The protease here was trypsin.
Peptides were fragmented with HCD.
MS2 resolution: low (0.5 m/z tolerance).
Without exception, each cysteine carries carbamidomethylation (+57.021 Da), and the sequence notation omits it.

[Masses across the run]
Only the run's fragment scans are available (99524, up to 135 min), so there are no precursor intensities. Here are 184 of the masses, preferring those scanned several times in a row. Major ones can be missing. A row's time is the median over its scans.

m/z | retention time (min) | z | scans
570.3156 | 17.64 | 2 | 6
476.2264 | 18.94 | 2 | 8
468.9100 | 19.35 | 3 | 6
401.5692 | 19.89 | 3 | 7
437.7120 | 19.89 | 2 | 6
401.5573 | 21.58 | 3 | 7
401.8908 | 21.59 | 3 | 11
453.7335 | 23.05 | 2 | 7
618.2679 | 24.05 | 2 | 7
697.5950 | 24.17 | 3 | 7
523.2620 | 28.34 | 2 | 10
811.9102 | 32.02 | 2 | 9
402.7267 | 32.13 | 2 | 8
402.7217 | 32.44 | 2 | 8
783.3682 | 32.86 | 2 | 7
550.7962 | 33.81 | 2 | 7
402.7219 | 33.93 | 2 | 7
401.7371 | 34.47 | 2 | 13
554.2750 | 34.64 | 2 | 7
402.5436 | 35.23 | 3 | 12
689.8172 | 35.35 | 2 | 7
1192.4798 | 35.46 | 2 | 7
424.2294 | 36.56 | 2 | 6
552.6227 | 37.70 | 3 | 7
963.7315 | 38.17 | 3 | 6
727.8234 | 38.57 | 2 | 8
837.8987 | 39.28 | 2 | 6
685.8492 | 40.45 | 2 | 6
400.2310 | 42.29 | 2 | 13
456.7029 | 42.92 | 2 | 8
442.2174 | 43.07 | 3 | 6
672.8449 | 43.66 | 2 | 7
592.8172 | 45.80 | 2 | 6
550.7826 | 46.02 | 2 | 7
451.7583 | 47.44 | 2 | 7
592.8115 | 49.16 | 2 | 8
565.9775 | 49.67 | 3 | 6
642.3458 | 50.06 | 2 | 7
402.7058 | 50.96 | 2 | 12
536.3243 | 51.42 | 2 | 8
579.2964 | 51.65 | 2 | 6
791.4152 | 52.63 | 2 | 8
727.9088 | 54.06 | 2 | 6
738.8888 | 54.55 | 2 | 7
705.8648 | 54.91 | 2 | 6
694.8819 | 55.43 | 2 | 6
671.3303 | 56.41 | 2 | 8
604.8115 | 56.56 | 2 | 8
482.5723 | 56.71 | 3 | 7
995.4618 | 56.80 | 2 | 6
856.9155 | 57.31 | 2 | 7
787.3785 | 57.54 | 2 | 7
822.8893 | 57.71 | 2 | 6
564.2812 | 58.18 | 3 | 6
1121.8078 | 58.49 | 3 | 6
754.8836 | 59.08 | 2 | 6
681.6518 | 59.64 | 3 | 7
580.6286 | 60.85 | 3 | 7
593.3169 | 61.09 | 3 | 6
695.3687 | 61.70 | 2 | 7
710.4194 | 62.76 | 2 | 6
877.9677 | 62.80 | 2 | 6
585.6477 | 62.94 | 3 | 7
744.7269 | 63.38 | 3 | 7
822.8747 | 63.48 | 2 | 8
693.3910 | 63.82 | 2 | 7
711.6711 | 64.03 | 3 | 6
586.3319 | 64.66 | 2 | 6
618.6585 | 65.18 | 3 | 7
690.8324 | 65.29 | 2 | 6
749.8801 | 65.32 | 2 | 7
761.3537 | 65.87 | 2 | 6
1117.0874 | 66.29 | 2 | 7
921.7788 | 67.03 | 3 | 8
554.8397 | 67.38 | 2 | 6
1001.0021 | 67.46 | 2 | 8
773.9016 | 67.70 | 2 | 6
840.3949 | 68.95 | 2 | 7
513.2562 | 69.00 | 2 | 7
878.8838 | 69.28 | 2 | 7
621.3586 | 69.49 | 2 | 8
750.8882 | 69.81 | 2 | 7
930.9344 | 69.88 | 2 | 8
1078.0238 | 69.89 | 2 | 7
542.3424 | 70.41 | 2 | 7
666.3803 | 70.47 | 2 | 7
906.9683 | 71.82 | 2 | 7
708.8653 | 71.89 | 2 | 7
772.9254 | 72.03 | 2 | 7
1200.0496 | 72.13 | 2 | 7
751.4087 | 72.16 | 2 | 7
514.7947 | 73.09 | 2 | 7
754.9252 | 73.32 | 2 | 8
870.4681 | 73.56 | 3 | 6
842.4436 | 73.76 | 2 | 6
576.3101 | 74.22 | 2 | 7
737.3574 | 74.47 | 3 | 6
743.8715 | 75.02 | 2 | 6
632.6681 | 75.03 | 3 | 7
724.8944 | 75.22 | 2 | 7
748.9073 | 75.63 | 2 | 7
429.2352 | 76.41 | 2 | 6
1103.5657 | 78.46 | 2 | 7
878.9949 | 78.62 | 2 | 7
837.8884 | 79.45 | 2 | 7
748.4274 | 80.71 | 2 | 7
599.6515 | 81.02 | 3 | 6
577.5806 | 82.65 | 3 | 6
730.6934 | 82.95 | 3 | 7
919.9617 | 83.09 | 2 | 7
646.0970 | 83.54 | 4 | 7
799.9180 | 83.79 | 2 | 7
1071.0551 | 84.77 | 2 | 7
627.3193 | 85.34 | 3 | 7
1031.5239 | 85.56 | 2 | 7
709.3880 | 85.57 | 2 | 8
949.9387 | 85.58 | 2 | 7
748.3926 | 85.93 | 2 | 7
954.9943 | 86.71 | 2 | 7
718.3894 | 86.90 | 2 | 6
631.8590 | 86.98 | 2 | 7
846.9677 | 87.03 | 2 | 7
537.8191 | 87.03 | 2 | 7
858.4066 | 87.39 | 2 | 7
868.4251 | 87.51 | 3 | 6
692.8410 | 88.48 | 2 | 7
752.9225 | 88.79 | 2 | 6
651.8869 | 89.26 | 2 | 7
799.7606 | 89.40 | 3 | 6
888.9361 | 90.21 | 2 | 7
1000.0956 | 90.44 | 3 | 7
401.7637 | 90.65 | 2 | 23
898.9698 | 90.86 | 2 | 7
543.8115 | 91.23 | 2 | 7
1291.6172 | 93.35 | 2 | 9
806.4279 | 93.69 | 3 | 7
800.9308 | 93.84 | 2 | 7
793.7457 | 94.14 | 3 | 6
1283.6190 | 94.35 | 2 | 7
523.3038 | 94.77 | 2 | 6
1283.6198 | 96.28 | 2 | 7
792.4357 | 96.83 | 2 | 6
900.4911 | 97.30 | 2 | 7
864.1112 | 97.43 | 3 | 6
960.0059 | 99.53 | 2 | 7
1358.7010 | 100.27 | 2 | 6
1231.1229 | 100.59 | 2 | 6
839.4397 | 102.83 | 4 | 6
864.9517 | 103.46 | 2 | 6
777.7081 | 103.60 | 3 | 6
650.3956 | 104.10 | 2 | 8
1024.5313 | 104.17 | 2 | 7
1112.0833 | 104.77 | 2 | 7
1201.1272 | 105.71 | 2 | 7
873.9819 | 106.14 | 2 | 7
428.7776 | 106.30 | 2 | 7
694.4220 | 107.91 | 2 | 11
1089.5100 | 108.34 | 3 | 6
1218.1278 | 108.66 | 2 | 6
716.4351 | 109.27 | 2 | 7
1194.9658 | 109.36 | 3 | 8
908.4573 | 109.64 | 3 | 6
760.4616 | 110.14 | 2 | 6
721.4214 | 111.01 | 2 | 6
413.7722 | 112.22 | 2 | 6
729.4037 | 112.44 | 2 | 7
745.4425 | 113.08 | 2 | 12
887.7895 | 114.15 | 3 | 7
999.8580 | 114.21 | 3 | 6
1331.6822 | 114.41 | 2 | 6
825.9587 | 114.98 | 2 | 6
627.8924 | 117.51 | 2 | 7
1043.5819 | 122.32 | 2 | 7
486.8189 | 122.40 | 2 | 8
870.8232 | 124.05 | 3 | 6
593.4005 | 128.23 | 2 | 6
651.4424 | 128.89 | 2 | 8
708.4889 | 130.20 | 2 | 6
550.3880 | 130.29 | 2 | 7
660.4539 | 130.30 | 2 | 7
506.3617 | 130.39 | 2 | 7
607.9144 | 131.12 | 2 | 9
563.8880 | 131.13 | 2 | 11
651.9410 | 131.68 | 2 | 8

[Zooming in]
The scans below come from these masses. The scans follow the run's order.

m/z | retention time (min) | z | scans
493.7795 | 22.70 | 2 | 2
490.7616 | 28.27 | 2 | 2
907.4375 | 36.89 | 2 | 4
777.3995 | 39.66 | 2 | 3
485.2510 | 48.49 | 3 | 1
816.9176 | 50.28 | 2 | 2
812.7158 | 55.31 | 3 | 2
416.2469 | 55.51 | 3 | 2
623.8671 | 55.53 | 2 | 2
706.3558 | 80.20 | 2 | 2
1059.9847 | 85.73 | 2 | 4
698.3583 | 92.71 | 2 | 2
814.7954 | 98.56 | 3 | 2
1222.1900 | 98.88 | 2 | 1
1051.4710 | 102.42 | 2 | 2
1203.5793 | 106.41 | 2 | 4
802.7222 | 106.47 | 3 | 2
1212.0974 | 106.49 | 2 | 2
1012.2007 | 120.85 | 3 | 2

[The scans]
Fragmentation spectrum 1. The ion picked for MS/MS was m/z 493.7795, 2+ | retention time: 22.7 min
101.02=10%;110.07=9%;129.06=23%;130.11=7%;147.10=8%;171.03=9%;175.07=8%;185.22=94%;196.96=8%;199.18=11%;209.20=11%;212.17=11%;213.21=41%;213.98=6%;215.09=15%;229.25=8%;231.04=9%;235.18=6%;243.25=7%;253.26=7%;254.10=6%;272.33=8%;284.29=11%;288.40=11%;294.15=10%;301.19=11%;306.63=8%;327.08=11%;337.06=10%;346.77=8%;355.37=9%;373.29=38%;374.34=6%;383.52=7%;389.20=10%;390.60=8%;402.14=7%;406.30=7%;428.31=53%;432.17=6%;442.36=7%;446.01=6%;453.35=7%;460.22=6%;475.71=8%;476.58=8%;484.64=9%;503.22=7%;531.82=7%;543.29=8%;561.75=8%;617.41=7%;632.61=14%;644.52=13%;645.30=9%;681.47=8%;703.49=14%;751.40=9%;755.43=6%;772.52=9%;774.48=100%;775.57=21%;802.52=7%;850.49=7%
Proposed sequence: VIAAASTPEK - confident
Ions assigned:
* 774.48 = y8
* 185.22 = a2
* 213.21 = b2
* 373.29 = y3
* 775.57 = y8 iso1
* 703.49 = y7
* 284.29 = b3
* 355.37 = b4
* 147.10 = y1
* 374.34 = y3 iso1

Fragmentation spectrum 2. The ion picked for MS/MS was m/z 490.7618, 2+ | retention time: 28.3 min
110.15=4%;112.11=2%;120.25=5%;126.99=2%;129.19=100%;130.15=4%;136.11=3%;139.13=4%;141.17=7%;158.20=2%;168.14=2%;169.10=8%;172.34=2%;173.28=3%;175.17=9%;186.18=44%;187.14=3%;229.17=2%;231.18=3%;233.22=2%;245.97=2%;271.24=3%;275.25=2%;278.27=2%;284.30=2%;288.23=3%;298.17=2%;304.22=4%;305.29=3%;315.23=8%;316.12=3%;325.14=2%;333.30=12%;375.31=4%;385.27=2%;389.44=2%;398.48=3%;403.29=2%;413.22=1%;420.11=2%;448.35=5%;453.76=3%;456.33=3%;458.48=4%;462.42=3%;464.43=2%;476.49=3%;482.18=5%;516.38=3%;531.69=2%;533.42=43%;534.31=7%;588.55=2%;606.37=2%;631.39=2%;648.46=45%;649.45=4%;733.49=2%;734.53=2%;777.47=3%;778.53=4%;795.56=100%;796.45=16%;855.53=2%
Proposed sequence: GKFDGTSLR - confident
Ions assigned:
* 795.56 = y7
* 648.46 = y6
* 186.18 = b2
* 533.42 = y5
* 796.45 = y7 iso1
* 333.30 = b3
* 175.17 = y1
* 315.23 = b3-H2O
* 169.10 = b2-NH3
* 534.31 = y5 iso1
* 120.25 = imm F
* 448.35 = b4
* 375.31 = y3
* 649.45 = y6 iso1
* 288.23 = y2
* 271.24 = y2-NH3
* 462.42 = y8++
* 516.38 = y5-NH3
* 777.47 = y7-H2O
* 476.49 = y4
* 631.39 = y6-NH3
* 168.14 = b2-H2O
* 606.37 = b6

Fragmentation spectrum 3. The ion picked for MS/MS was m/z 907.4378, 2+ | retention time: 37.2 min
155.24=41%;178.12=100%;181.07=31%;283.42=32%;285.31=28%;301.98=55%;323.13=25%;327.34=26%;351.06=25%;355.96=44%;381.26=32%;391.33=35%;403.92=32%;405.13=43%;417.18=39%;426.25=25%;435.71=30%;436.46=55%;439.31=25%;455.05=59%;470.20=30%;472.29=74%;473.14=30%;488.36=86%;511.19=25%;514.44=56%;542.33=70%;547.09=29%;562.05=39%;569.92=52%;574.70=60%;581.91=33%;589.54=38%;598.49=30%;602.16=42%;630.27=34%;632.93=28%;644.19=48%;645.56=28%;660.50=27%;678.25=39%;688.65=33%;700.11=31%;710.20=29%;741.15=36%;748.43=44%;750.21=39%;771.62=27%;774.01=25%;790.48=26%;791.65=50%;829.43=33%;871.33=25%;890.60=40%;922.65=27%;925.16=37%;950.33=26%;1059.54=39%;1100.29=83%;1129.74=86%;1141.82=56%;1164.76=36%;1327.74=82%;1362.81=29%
Proposed sequence: not identified

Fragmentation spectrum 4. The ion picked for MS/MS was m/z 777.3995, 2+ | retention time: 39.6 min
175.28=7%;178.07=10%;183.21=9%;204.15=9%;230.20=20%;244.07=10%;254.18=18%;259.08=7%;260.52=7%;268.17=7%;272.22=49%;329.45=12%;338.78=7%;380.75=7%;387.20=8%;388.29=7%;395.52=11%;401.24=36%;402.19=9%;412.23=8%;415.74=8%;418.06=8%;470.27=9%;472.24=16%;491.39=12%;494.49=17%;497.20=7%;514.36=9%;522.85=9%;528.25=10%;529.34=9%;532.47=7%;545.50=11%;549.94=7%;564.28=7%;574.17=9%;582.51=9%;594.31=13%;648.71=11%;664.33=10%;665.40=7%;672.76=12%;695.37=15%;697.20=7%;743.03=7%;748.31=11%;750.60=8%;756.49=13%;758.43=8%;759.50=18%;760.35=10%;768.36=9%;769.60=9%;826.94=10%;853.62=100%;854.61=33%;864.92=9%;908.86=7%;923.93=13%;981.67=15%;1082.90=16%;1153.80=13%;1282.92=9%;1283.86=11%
Proposed sequence: [+42.0106]-TQEATKPNIQEPR - confident
Ions assigned:
* 853.62 = y7
* 272.22 = y2 or b2
* 401.24 = y3 or b3
* 854.61 = y7 iso1
* 254.18 = b2-H2O or y2-H2O
* 472.24 = b4
* 1082.90 = y9
* 981.67 = y8
* 1153.80 = y10 or b10
* 756.49 = y6
* 491.39 = y8++
* 244.07 = a2
* 768.36 = prec-H2O++
* 1282.92 = y11 or b11
* 175.28 = y1

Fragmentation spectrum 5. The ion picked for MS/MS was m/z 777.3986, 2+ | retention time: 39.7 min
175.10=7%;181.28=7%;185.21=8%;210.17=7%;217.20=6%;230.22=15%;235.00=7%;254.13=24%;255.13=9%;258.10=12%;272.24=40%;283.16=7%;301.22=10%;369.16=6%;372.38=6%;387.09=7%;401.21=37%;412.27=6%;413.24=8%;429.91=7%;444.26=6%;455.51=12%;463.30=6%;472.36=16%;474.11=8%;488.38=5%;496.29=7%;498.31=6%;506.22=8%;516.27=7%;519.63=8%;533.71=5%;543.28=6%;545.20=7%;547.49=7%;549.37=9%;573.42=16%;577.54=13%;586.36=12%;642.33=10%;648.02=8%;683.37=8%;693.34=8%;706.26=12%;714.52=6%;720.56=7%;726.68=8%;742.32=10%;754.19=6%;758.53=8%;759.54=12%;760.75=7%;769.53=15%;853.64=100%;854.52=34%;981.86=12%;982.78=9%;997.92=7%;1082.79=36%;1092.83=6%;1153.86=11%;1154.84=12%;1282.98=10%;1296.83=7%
The same precursor as scan 4 and at about the same time. Shared peaks include scan 4's b4, y1, y7, y8 and y9.
Proposed sequence: [+42.0106]-TQEATKPNIQEPR - confident
Ions assigned:
* 853.64 = y7
* 272.24 = y2 or b2
* 401.21 = b3 or y3
* 1082.79 = y9
* 854.52 = y7 iso1
* 254.13 = b2-H2O or y2-H2O
* 573.42 = b5
* 472.36 = b4
* 577.54 = y10++ or b10++
* 981.86 = y8
* 706.26 = y12++
* 455.51 = b4-NH3
* 1153.86 = y10 or b10
* 1282.98 = y11 or b11
* 982.78 = y8 iso1
* 683.37 = b6-H2O
* 175.10 = y1
* 444.26 = a4

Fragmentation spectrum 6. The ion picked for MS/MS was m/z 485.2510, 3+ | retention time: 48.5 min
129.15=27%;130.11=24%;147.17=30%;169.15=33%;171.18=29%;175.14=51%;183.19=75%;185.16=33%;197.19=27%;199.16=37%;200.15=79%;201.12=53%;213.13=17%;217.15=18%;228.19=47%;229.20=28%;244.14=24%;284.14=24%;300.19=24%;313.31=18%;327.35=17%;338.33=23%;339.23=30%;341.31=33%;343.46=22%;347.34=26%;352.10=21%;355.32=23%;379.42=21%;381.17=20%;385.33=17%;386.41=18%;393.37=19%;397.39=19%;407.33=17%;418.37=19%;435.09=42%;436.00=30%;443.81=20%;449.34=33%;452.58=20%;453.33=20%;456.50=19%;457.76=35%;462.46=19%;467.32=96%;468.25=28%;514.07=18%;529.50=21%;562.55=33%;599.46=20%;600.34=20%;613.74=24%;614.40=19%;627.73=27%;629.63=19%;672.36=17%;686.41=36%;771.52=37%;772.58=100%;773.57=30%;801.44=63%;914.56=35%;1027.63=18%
Proposed sequence: AQLNLLDSHDTAR - confident
Ions assigned:
* 200.15 = b2
* 183.19 = b2-NH3
* 801.44 = y7
* 175.14 = y1
* 228.19 = y2-H2O
* 686.41 = y6
* 457.76 = y8++
* 914.56 = y8
* 347.34 = y3
* 599.46 = y5
* 313.31 = b3
* 1027.63 = y9
* 327.35 = b6++

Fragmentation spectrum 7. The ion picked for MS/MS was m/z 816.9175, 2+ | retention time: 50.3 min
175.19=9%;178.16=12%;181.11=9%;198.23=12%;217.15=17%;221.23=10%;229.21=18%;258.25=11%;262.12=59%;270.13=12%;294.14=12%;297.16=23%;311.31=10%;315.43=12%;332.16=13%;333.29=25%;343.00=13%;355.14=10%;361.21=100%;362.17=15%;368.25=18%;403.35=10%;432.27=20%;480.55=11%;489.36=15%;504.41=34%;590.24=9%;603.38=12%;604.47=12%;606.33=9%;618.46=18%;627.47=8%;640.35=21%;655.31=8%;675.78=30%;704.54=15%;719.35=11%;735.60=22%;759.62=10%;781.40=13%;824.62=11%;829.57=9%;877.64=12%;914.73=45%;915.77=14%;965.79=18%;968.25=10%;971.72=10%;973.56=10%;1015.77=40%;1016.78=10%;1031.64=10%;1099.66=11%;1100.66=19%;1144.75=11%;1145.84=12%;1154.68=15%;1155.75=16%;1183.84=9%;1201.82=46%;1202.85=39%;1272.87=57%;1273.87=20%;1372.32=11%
Proposed sequence: M[+15.9949]NVAGETPLTVTAGQK - confident
Ions assigned:
* 361.21 = b3
* 262.12 = b2
* 1272.87 = y13
* 1201.82 = y12
* 914.73 = y9
* 1015.77 = y10
* 1202.85 = y12 iso1
* 504.41 = y5
* 333.29 = a3
* 1273.87 = y13 iso1
* 432.27 = b4
* 618.46 = b6
* 362.17 = b3 iso1
* 704.54 = y7
* 489.36 = b5
* 915.77 = y9 iso1
* 332.16 = y3
* 603.38 = y6
* 258.25 = y2-NH3
* 1144.75 = y11
* 719.35 = b7
* 1016.78 = y10 iso1
* 403.35 = y4
* 1183.84 = y12-H2O

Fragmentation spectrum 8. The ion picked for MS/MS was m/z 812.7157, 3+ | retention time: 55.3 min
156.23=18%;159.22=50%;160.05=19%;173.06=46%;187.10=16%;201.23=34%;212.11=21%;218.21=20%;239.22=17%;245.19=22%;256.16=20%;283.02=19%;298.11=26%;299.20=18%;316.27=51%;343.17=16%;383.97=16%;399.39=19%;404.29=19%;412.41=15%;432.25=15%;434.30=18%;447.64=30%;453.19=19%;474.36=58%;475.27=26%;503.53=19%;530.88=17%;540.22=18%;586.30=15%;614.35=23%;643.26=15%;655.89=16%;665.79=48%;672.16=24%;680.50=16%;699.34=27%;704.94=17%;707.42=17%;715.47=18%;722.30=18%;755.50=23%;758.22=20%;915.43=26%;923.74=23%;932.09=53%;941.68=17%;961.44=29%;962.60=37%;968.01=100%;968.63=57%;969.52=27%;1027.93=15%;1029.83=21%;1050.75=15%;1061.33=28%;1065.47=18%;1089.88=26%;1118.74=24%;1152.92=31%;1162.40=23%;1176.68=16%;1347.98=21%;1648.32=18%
Proposed sequence: LSDWATNDDAGLSKEEGQAQTAK selected as M+1 - probable; or LSDWATN[+0.9840]DDAGLSKEEGQAQTAK - unlikely
Ions assigned under the best match:
* 932.09 = y18++
* 316.27 = b3
* 159.22 = imm W
* 201.23 = b2
* 1152.92 = y22-H2O++
* 447.64 = y4
* 961.44 = y9
* 1089.88 = y10
* 218.21 = y2
* 758.22 = y15-H2O++
* 1176.68 = y11

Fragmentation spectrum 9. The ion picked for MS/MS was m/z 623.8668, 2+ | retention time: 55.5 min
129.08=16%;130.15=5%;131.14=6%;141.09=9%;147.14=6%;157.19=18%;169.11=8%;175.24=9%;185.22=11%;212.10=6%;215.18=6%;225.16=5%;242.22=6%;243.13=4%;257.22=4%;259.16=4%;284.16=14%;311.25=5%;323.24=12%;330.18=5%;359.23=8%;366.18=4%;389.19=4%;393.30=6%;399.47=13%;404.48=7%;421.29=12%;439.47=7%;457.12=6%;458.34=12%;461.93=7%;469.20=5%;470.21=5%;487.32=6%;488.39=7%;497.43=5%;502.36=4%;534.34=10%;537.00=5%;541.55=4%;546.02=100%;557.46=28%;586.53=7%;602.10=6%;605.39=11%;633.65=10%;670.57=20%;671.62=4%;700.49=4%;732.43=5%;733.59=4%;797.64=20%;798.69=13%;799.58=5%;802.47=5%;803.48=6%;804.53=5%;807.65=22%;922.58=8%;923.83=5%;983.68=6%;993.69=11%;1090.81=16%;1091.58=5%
Proposed sequence: GVPADHIVAIVR - confident
Ions assigned:
* 546.02 = y10++
* 557.46 = y5
* 807.65 = y7
* 670.57 = y6
* 157.19 = b2
* 129.08 = a2
* 1090.81 = y10
* 458.34 = y4
* 993.69 = y9
* 175.24 = y1
* 922.58 = y8
* 404.48 = y7++
* 461.93 = y8++
* 497.43 = y9++
* 257.22 = y2-NH3
* 671.62 = y6 iso1

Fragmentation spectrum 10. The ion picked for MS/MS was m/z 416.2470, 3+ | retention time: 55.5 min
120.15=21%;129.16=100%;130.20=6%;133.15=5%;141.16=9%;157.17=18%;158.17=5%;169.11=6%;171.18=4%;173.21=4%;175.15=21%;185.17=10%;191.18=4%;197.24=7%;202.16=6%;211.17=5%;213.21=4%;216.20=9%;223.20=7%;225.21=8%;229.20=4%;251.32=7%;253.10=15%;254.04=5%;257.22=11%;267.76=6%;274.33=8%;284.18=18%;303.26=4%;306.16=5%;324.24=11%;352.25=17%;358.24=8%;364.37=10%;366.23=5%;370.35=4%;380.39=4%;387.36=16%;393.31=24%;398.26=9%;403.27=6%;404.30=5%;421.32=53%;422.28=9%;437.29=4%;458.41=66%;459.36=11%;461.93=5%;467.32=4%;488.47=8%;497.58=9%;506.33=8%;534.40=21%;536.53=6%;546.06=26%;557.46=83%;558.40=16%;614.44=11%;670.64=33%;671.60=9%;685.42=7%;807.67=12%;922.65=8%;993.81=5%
The same neutral mass as scan 9, at another charge and at about the same time. Recurring here: scan 9's y4, y5, y6, y7, y8, y8++, y9++ and y10++.
Proposed sequence: GVPADHIVAIVR - confident
Ions assigned:
* 129.16 = a2
* 557.46 = y5
* 458.41 = y4
* 670.64 = y6
* 546.06 = y10++
* 175.15 = y1
* 157.17 = b2
* 387.36 = y3
* 558.40 = y5 iso1
* 807.67 = y7
* 257.22 = y2-NH3
* 459.36 = y4 iso1
* 364.37 = y10+++
* 497.58 = y9++
* 671.60 = y6 iso1
* 922.65 = y8
* 274.33 = y2
* 461.93 = y8++
* 370.35 = y3-NH3

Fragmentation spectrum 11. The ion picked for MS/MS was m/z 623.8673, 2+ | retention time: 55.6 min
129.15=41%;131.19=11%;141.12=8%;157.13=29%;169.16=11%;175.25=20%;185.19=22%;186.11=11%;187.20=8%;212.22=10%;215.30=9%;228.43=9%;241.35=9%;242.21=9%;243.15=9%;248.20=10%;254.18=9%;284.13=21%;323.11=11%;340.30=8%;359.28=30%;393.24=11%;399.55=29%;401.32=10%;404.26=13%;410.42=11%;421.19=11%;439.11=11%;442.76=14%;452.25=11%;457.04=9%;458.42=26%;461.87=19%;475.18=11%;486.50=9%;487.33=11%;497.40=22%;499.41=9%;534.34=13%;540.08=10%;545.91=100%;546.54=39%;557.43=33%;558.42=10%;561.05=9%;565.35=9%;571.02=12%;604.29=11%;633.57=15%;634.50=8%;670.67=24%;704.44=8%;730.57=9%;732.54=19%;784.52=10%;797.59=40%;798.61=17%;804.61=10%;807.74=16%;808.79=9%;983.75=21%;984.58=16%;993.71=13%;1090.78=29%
The same neutral mass as scan 10, at another charge and at about the same time. Shared peaks include scan 10's y1, y4, y5, y6, y7, y8++, y9++ and y10++.
Proposed sequence: GVPADHIVAIVR - confident
Ions assigned:
* 545.91 = y10++
* 129.15 = a2
* 557.43 = y5
* 157.13 = b2
* 1090.78 = y10
* 458.42 = y4
* 670.67 = y6
* 497.40 = y9++
* 175.25 = y1
* 461.87 = y8++
* 807.74 = y7
* 993.71 = y9
* 558.42 = y5 iso1
* 254.18 = b3
* 808.79 = y7 iso1

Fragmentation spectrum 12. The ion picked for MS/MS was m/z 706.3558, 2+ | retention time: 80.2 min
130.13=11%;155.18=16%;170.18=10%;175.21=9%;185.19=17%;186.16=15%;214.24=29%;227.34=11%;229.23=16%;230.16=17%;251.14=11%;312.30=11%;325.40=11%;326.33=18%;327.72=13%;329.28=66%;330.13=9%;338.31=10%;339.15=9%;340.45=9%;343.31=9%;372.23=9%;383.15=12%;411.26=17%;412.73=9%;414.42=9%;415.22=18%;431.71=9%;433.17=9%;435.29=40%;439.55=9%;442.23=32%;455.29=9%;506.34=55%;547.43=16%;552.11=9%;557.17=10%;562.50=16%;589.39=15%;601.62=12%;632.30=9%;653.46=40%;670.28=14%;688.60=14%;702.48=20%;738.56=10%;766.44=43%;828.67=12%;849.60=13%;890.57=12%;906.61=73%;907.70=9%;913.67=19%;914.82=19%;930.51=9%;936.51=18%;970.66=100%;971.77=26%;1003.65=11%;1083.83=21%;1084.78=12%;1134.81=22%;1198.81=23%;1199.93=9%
Proposed sequence: VNDLGFIM[+15.9949]APYR - confident
Ions assigned:
* 970.66 = y8
* 906.61 = b8
* 329.28 = b3
* 506.34 = y4
* 766.44 = y6
* 653.46 = y5
* 435.29 = y3
* 442.23 = b4
* 214.24 = b2
* 971.77 = y8 iso1
* 1198.81 = y10
* 1083.83 = y9
* 913.67 = y7
* 1084.78 = y9 iso1
* 312.30 = b3-NH3
* 338.31 = y2
* 907.70 = b8 iso1
* 175.21 = y1
* 414.42 = a4
* 1199.93 = y10 iso1

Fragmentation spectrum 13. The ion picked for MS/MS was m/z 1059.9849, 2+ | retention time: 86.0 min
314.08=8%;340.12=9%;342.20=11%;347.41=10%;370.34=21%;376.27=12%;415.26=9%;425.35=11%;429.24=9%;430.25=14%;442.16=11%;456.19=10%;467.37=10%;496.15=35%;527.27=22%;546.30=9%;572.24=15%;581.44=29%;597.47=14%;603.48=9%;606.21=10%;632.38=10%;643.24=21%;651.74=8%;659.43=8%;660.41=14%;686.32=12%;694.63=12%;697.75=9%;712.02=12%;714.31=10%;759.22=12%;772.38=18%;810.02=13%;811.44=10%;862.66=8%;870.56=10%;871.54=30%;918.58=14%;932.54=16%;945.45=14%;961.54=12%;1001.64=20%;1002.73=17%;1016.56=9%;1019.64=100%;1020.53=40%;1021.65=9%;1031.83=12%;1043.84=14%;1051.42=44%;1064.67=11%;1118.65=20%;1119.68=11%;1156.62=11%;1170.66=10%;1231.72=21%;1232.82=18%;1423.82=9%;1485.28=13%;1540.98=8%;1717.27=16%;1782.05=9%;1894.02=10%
Proposed sequence: QPGDDFEVIVPPEDGYGER - probable
Ions assigned:
* 1019.64 = y9
* 1051.42 = prec-H2O++
* 1020.53 = y9 iso1
* 871.54 = b8-NH3
* 581.44 = y5
* 370.34 = a4
* 1231.72 = y11
* 1001.64 = b9
* 1118.65 = y10
* 772.38 = b7-NH3
* 1232.82 = y11 iso1
* 660.41 = b6
* 1119.68 = y10 iso1
* 1894.02 = y17
* 870.56 = b8-H2O
* 632.38 = a6
* 1423.82 = b13

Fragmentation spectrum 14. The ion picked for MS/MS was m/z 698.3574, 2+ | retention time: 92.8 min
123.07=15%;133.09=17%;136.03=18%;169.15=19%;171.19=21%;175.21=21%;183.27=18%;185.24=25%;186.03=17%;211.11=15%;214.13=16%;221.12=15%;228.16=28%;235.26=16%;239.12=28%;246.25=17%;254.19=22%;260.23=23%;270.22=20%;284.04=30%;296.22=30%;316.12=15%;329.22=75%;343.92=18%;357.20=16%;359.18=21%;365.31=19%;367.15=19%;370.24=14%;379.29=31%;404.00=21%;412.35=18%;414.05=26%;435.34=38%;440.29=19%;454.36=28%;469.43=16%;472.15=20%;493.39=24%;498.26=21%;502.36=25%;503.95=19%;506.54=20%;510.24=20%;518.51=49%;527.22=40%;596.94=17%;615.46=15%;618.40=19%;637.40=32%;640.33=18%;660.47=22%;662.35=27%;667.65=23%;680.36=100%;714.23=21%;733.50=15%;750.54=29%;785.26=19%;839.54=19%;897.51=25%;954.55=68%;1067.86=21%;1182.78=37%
Against scan 12, the neutral mass is about 16.00 Da lighter. Recurring here: scan 12's b2, b3, y1 and y3. Moved by the same mass: scan 12's y5 to 637.40, y6 to 750.54, y7 to 897.51, y8 to 954.55, y10 to 1182.78.
Proposed sequence: VNDLGFIMAPYR - confident
Ions assigned:
* 329.22 = b3
* 954.55 = y8
* 435.34 = y3
* 1182.78 = y10
* 637.40 = y5
* 750.54 = y6
* 897.51 = y7
* 175.21 = y1
* 618.40 = a6
* 136.03 = imm Y
* 214.13 = b2

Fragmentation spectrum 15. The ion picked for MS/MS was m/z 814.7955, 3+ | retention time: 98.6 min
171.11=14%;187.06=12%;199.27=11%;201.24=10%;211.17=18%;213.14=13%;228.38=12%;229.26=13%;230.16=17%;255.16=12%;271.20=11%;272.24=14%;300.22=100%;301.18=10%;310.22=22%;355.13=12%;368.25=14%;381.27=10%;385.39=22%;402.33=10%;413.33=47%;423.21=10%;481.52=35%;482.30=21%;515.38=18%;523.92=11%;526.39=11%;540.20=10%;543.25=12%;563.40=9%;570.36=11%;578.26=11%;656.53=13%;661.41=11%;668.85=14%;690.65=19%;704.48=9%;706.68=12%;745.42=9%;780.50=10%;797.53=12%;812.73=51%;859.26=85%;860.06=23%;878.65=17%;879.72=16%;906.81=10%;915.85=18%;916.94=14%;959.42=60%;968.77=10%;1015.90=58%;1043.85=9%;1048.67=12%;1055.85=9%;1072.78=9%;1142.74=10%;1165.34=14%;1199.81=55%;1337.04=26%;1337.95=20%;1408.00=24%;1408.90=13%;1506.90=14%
Proposed sequence: IGELLSIPLVAHGSSGVPAEIVQR - confident
Ions assigned:
* 300.22 = b3
* 859.26 = y17++
* 959.42 = y19++
* 1015.90 = y20++
* 1199.81 = y12
* 812.73 = y7
* 413.33 = b4
* 1408.00 = y14
* 385.39 = y3-NH3 or a4
* 915.85 = y18++
* 515.38 = y4
* 1165.34 = y23++
* 171.11 = b2
* 668.85 = y13++
* 1506.90 = y15
* 272.24 = a3
* 1408.90 = y14 iso1
* 526.39 = b5
* 402.33 = y3
* 968.77 = y9
* 1142.74 = y11
* 906.81 = y18-H2O++
* 704.48 = y14++
* 1055.85 = y10

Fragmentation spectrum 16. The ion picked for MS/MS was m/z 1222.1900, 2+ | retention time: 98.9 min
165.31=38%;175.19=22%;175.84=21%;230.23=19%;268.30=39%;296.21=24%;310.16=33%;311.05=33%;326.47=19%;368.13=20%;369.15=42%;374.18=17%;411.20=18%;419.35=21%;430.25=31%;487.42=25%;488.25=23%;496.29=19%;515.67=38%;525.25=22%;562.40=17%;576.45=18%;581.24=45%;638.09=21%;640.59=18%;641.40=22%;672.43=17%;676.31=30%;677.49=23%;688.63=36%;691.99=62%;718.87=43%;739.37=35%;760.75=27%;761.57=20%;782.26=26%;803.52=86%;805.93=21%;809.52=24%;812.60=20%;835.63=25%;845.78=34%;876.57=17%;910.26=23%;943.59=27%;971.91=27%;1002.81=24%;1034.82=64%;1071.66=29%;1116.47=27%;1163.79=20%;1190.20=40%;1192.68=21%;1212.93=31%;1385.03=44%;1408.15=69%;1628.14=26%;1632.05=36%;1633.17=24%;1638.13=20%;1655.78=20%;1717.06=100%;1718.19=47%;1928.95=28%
Proposed sequence: IGELLSIPLVAHGSSGVPAEIVQR selected as M+1 - unlikely
Ions assigned:
* 1717.06 = y17
* 1408.15 = y14
* 1718.19 = y17 iso1
* 515.67 = y4
* 1212.93 = prec-H2O++
* 175.19 = y1
* 805.93 = b8-H2O
* 812.60 = y7

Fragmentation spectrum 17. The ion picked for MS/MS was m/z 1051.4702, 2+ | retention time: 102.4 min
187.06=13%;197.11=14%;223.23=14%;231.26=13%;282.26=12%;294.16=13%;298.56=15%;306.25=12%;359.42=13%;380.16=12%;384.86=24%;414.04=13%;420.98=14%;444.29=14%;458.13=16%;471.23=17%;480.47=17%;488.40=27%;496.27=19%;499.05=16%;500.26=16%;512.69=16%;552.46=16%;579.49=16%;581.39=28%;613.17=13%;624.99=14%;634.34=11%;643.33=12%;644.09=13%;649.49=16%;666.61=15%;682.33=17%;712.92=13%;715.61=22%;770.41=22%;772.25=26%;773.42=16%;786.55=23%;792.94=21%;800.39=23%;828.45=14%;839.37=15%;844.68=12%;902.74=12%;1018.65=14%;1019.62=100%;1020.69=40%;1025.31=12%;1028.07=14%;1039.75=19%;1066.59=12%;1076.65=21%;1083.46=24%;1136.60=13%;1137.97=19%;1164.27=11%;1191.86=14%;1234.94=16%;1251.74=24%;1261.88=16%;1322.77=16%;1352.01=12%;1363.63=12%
Compared with scan 13, the neutral mass is about 17.03 Da lighter. Shared peaks include scan 13's y5 and y9. Shifted by that mass: scan 13's b6 to 643.33.
Proposed sequence: [-17.0265]-QPGDDFEVIVPPEDGYGER - probable
Ions assigned:
* 1019.62 = y9
* 1020.69 = y9 iso1
* 581.39 = y5
* 772.25 = b7
* 1083.46 = b10
* 496.27 = b5
* 773.42 = b7 iso1
* 1066.59 = b10-NH3
* 643.33 = b6

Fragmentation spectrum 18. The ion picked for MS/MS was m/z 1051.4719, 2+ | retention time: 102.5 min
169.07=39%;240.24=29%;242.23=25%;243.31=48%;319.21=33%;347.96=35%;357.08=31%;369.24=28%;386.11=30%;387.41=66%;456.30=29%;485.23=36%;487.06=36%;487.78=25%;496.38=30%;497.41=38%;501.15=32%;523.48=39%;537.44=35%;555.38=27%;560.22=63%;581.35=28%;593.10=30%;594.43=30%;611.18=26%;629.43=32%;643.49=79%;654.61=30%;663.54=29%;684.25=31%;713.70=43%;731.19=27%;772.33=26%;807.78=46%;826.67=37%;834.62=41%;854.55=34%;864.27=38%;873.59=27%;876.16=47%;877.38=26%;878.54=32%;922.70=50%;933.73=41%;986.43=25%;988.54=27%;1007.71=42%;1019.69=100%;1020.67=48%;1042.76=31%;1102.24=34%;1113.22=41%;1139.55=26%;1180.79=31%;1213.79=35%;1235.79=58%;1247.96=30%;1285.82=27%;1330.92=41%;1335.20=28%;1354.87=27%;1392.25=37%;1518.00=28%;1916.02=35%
The same precursor as scan 17 and at about the same time. Recurring here: that scan's b5, b6, b7, y5 and y9.
Proposed sequence: [-17.0265]-QPGDDFEVIVPPEDGYGER - probable
Ions assigned:
* 1019.69 = y9
* 643.49 = b6
* 560.22 = y10++
* 922.70 = y8
* 1020.67 = y9 iso1
* 1330.92 = y12
* 854.55 = b8-NH3
* 1042.76 = prec-H2O++
* 1180.79 = b11
* 496.38 = b5
* 581.35 = y5
* 772.33 = b7

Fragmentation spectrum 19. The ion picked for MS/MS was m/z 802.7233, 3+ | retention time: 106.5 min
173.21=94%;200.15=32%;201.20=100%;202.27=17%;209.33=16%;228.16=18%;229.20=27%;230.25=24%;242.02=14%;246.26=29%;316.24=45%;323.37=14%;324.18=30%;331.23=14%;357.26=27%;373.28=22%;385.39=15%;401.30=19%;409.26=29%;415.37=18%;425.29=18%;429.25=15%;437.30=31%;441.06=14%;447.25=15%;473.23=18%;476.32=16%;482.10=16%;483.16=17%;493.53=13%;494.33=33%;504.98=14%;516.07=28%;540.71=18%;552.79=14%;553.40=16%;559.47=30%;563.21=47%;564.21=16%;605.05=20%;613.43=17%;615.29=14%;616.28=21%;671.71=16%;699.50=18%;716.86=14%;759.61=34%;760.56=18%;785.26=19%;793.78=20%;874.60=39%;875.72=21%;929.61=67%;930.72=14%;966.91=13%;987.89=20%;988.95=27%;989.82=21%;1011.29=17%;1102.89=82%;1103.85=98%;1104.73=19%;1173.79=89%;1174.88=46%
Proposed sequence: [-17.0265]-QPDLGSLSINPQPFPTDQDTPR - probable
Ions assigned:
* 1173.79 = y10
* 929.61 = y8
* 1174.88 = y10 iso1
* 494.33 = b5
* 437.30 = b4
* 324.18 = b3
* 409.26 = a4
* 373.28 = y3
* 616.28 = y5
* 476.32 = b5-H2O
* 553.40 = b11++ or a6
* 930.72 = y8 iso1

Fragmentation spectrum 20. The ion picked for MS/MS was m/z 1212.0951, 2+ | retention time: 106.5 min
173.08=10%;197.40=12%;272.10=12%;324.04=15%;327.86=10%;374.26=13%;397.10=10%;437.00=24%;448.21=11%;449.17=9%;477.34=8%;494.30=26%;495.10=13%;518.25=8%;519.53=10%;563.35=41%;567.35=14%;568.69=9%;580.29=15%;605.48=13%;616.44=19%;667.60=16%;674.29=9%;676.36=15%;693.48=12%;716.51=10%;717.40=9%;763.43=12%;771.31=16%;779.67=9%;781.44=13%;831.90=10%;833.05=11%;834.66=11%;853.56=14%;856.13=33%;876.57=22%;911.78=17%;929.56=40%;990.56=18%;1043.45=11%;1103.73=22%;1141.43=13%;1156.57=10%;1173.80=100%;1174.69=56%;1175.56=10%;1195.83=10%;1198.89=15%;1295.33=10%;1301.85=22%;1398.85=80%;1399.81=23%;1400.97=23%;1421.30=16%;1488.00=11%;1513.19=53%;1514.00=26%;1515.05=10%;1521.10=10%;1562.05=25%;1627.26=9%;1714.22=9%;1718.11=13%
Compared with scan 19, this peptide measures about 17.03 Da heavier. The peaks in common include scan 19's y5, y8 and y10.
Proposed sequence: QPDLGSLSINPQPFPTDQDTPR - probable
Ions assigned:
* 1173.80 = y10
* 1398.85 = y12
* 1174.69 = y10 iso1
* 1513.19 = y13
* 929.56 = y8
* 494.30 = b5-NH3
* 1514.00 = y13 iso1
* 1399.81 = y12 iso1
* 1301.85 = y11
* 616.44 = y5
* 911.78 = b9
* 580.29 = b6-H2O
* 781.44 = b8-NH3
* 693.48 = b7-H2O

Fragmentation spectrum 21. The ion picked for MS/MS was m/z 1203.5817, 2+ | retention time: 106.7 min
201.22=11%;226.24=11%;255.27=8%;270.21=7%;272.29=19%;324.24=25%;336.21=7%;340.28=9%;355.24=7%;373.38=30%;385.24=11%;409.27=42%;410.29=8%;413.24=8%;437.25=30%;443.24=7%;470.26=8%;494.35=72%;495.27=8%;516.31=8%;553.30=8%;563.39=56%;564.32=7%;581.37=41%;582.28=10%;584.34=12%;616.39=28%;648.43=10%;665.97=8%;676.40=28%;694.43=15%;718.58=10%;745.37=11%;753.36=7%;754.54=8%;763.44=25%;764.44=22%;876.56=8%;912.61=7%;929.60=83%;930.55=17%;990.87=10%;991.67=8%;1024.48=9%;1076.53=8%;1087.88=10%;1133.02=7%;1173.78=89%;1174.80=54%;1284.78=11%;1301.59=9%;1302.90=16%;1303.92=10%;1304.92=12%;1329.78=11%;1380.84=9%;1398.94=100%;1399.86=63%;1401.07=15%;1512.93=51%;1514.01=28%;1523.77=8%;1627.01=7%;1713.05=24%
Same neutral mass as scan 19, at another charge and at about the same time. Recurring here: scan 19's b3, b4, b5, y3, y5, y8 and y10.
Proposed sequence: [-17.0265]-QPDLGSLSINPQPFPTDQDTPR - confident
Ions assigned:
* 1398.94 = y12
* 1173.78 = y10
* 929.60 = y8
* 494.35 = b5
* 1399.86 = y12 iso1
* 563.39 = b6-H2O
* 1174.80 = y10 iso1
* 1512.93 = y13
* 409.27 = a4
* 581.37 = b6
* 373.38 = y3
* 437.25 = b4
* 616.39 = y5
* 676.40 = b7-H2O
* 1514.01 = y13 iso1
* 324.24 = b3
* 763.44 = b8-H2O
* 1713.05 = y15
* 272.29 = y2
* 930.55 = y8 iso1
* 694.43 = b7
* 1284.78 = y11-NH3
* 582.28 = b6 iso1
* 1380.84 = y12-H2O
* 1301.59 = y11
* 876.56 = b9-H2O
* 553.30 = a6
* 495.27 = b5 iso1
* 255.27 = y2-NH3
* 1076.53 = y9
* 470.26 = y4-H2O
* 753.36 = a8
* 355.24 = y3-H2O
* 912.61 = y8-NH3

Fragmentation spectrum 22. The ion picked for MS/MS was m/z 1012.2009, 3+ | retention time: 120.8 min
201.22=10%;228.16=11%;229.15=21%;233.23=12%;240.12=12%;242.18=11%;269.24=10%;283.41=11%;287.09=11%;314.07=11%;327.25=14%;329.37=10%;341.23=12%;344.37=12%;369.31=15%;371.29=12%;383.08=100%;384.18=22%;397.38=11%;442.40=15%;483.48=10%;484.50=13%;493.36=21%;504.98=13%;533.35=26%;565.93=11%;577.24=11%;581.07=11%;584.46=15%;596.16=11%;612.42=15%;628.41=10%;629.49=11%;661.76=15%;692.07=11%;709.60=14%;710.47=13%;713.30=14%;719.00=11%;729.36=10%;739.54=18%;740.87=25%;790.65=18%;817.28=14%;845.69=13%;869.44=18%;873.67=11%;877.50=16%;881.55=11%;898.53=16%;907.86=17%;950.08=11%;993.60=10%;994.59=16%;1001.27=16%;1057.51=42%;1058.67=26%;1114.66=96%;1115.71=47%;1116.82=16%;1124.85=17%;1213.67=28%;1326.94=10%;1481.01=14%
Proposed sequence: IGSLLQQEAALQEVVQLVGPDALQDNER selected as M+1 - confident
Ions assigned:
* 1114.66 = y10
* 1115.71 = y10 iso1
* 1057.51 = y9
* 1213.67 = y11
* 1058.67 = y9 iso1
* 533.35 = y4
* 869.44 = b8
* 790.65 = b15++
* 1124.85 = b11
* 994.59 = b10-NH3
* 584.46 = a6
* 612.42 = b6
* 1481.01 = b14
* 484.50 = b5
* 845.69 = y7 or b16-H2O++
* 371.29 = b4
* 993.60 = b10-H2O
* 1326.94 = y12

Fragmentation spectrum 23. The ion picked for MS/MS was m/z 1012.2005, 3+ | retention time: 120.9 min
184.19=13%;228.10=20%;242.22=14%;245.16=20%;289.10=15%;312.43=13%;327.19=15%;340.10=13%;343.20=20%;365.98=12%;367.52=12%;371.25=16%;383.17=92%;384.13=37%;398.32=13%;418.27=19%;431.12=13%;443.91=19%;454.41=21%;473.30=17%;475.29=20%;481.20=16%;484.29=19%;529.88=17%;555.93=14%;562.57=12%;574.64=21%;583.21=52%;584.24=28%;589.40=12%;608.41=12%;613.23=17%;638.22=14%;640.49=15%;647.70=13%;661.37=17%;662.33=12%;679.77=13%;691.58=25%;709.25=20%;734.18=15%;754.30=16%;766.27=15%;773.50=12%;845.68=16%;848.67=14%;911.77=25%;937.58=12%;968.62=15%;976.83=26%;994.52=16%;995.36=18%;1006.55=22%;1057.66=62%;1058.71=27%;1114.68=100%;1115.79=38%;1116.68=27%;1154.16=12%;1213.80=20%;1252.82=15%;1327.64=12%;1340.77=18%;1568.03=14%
Proposed sequence: IGSLLQQEAALQEVVQLVGPDALQDNER selected as M+1 - probable
Ions assigned:
* 1114.68 = y10
* 1057.66 = y9
* 1115.79 = y10 iso1
* 1058.71 = y9 iso1
* 1213.80 = y11
* 418.27 = y3
* 484.29 = b5
* 661.37 = y5
* 845.68 = y7 or b16-H2O++
* 371.25 = b4
* 1252.82 = b12

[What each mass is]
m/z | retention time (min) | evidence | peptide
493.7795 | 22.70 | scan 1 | VIAAASTPEK
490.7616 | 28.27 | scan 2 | GKFDGTSLR
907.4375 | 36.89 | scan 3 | not assigned
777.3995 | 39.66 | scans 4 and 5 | [+42.0106]-TQEATKPNIQEPR
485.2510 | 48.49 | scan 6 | AQLNLLDSHDTAR
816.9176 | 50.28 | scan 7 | M[+15.9949]NVAGETPLTVTAGQK
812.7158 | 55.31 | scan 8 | LSDWATNDDAGLSKEEGQAQTAK selected as M+1
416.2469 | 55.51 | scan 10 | GVPADHIVAIVR
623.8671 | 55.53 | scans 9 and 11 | GVPADHIVAIVR
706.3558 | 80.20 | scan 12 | VNDLGFIM[+15.9949]APYR
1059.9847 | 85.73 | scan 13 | QPGDDFEVIVPPEDGYGER
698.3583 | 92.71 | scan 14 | VNDLGFIMAPYR
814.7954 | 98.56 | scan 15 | IGELLSIPLVAHGSSGVPAEIVQR
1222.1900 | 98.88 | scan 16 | IGELLSIPLVAHGSSGVPAEIVQR selected as M+1 (only a guess)
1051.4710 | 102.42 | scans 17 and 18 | [-17.0265]-QPGDDFEVIVPPEDGYGER
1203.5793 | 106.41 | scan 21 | [-17.0265]-QPDLGSLSINPQPFPTDQDTPR
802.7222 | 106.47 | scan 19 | [-17.0265]-QPDLGSLSINPQPFPTDQDTPR
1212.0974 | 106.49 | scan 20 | QPDLGSLSINPQPFPTDQDTPR
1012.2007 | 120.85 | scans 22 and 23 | IGSLLQQEAALQEVVQLVGPDALQDNER selected as M+1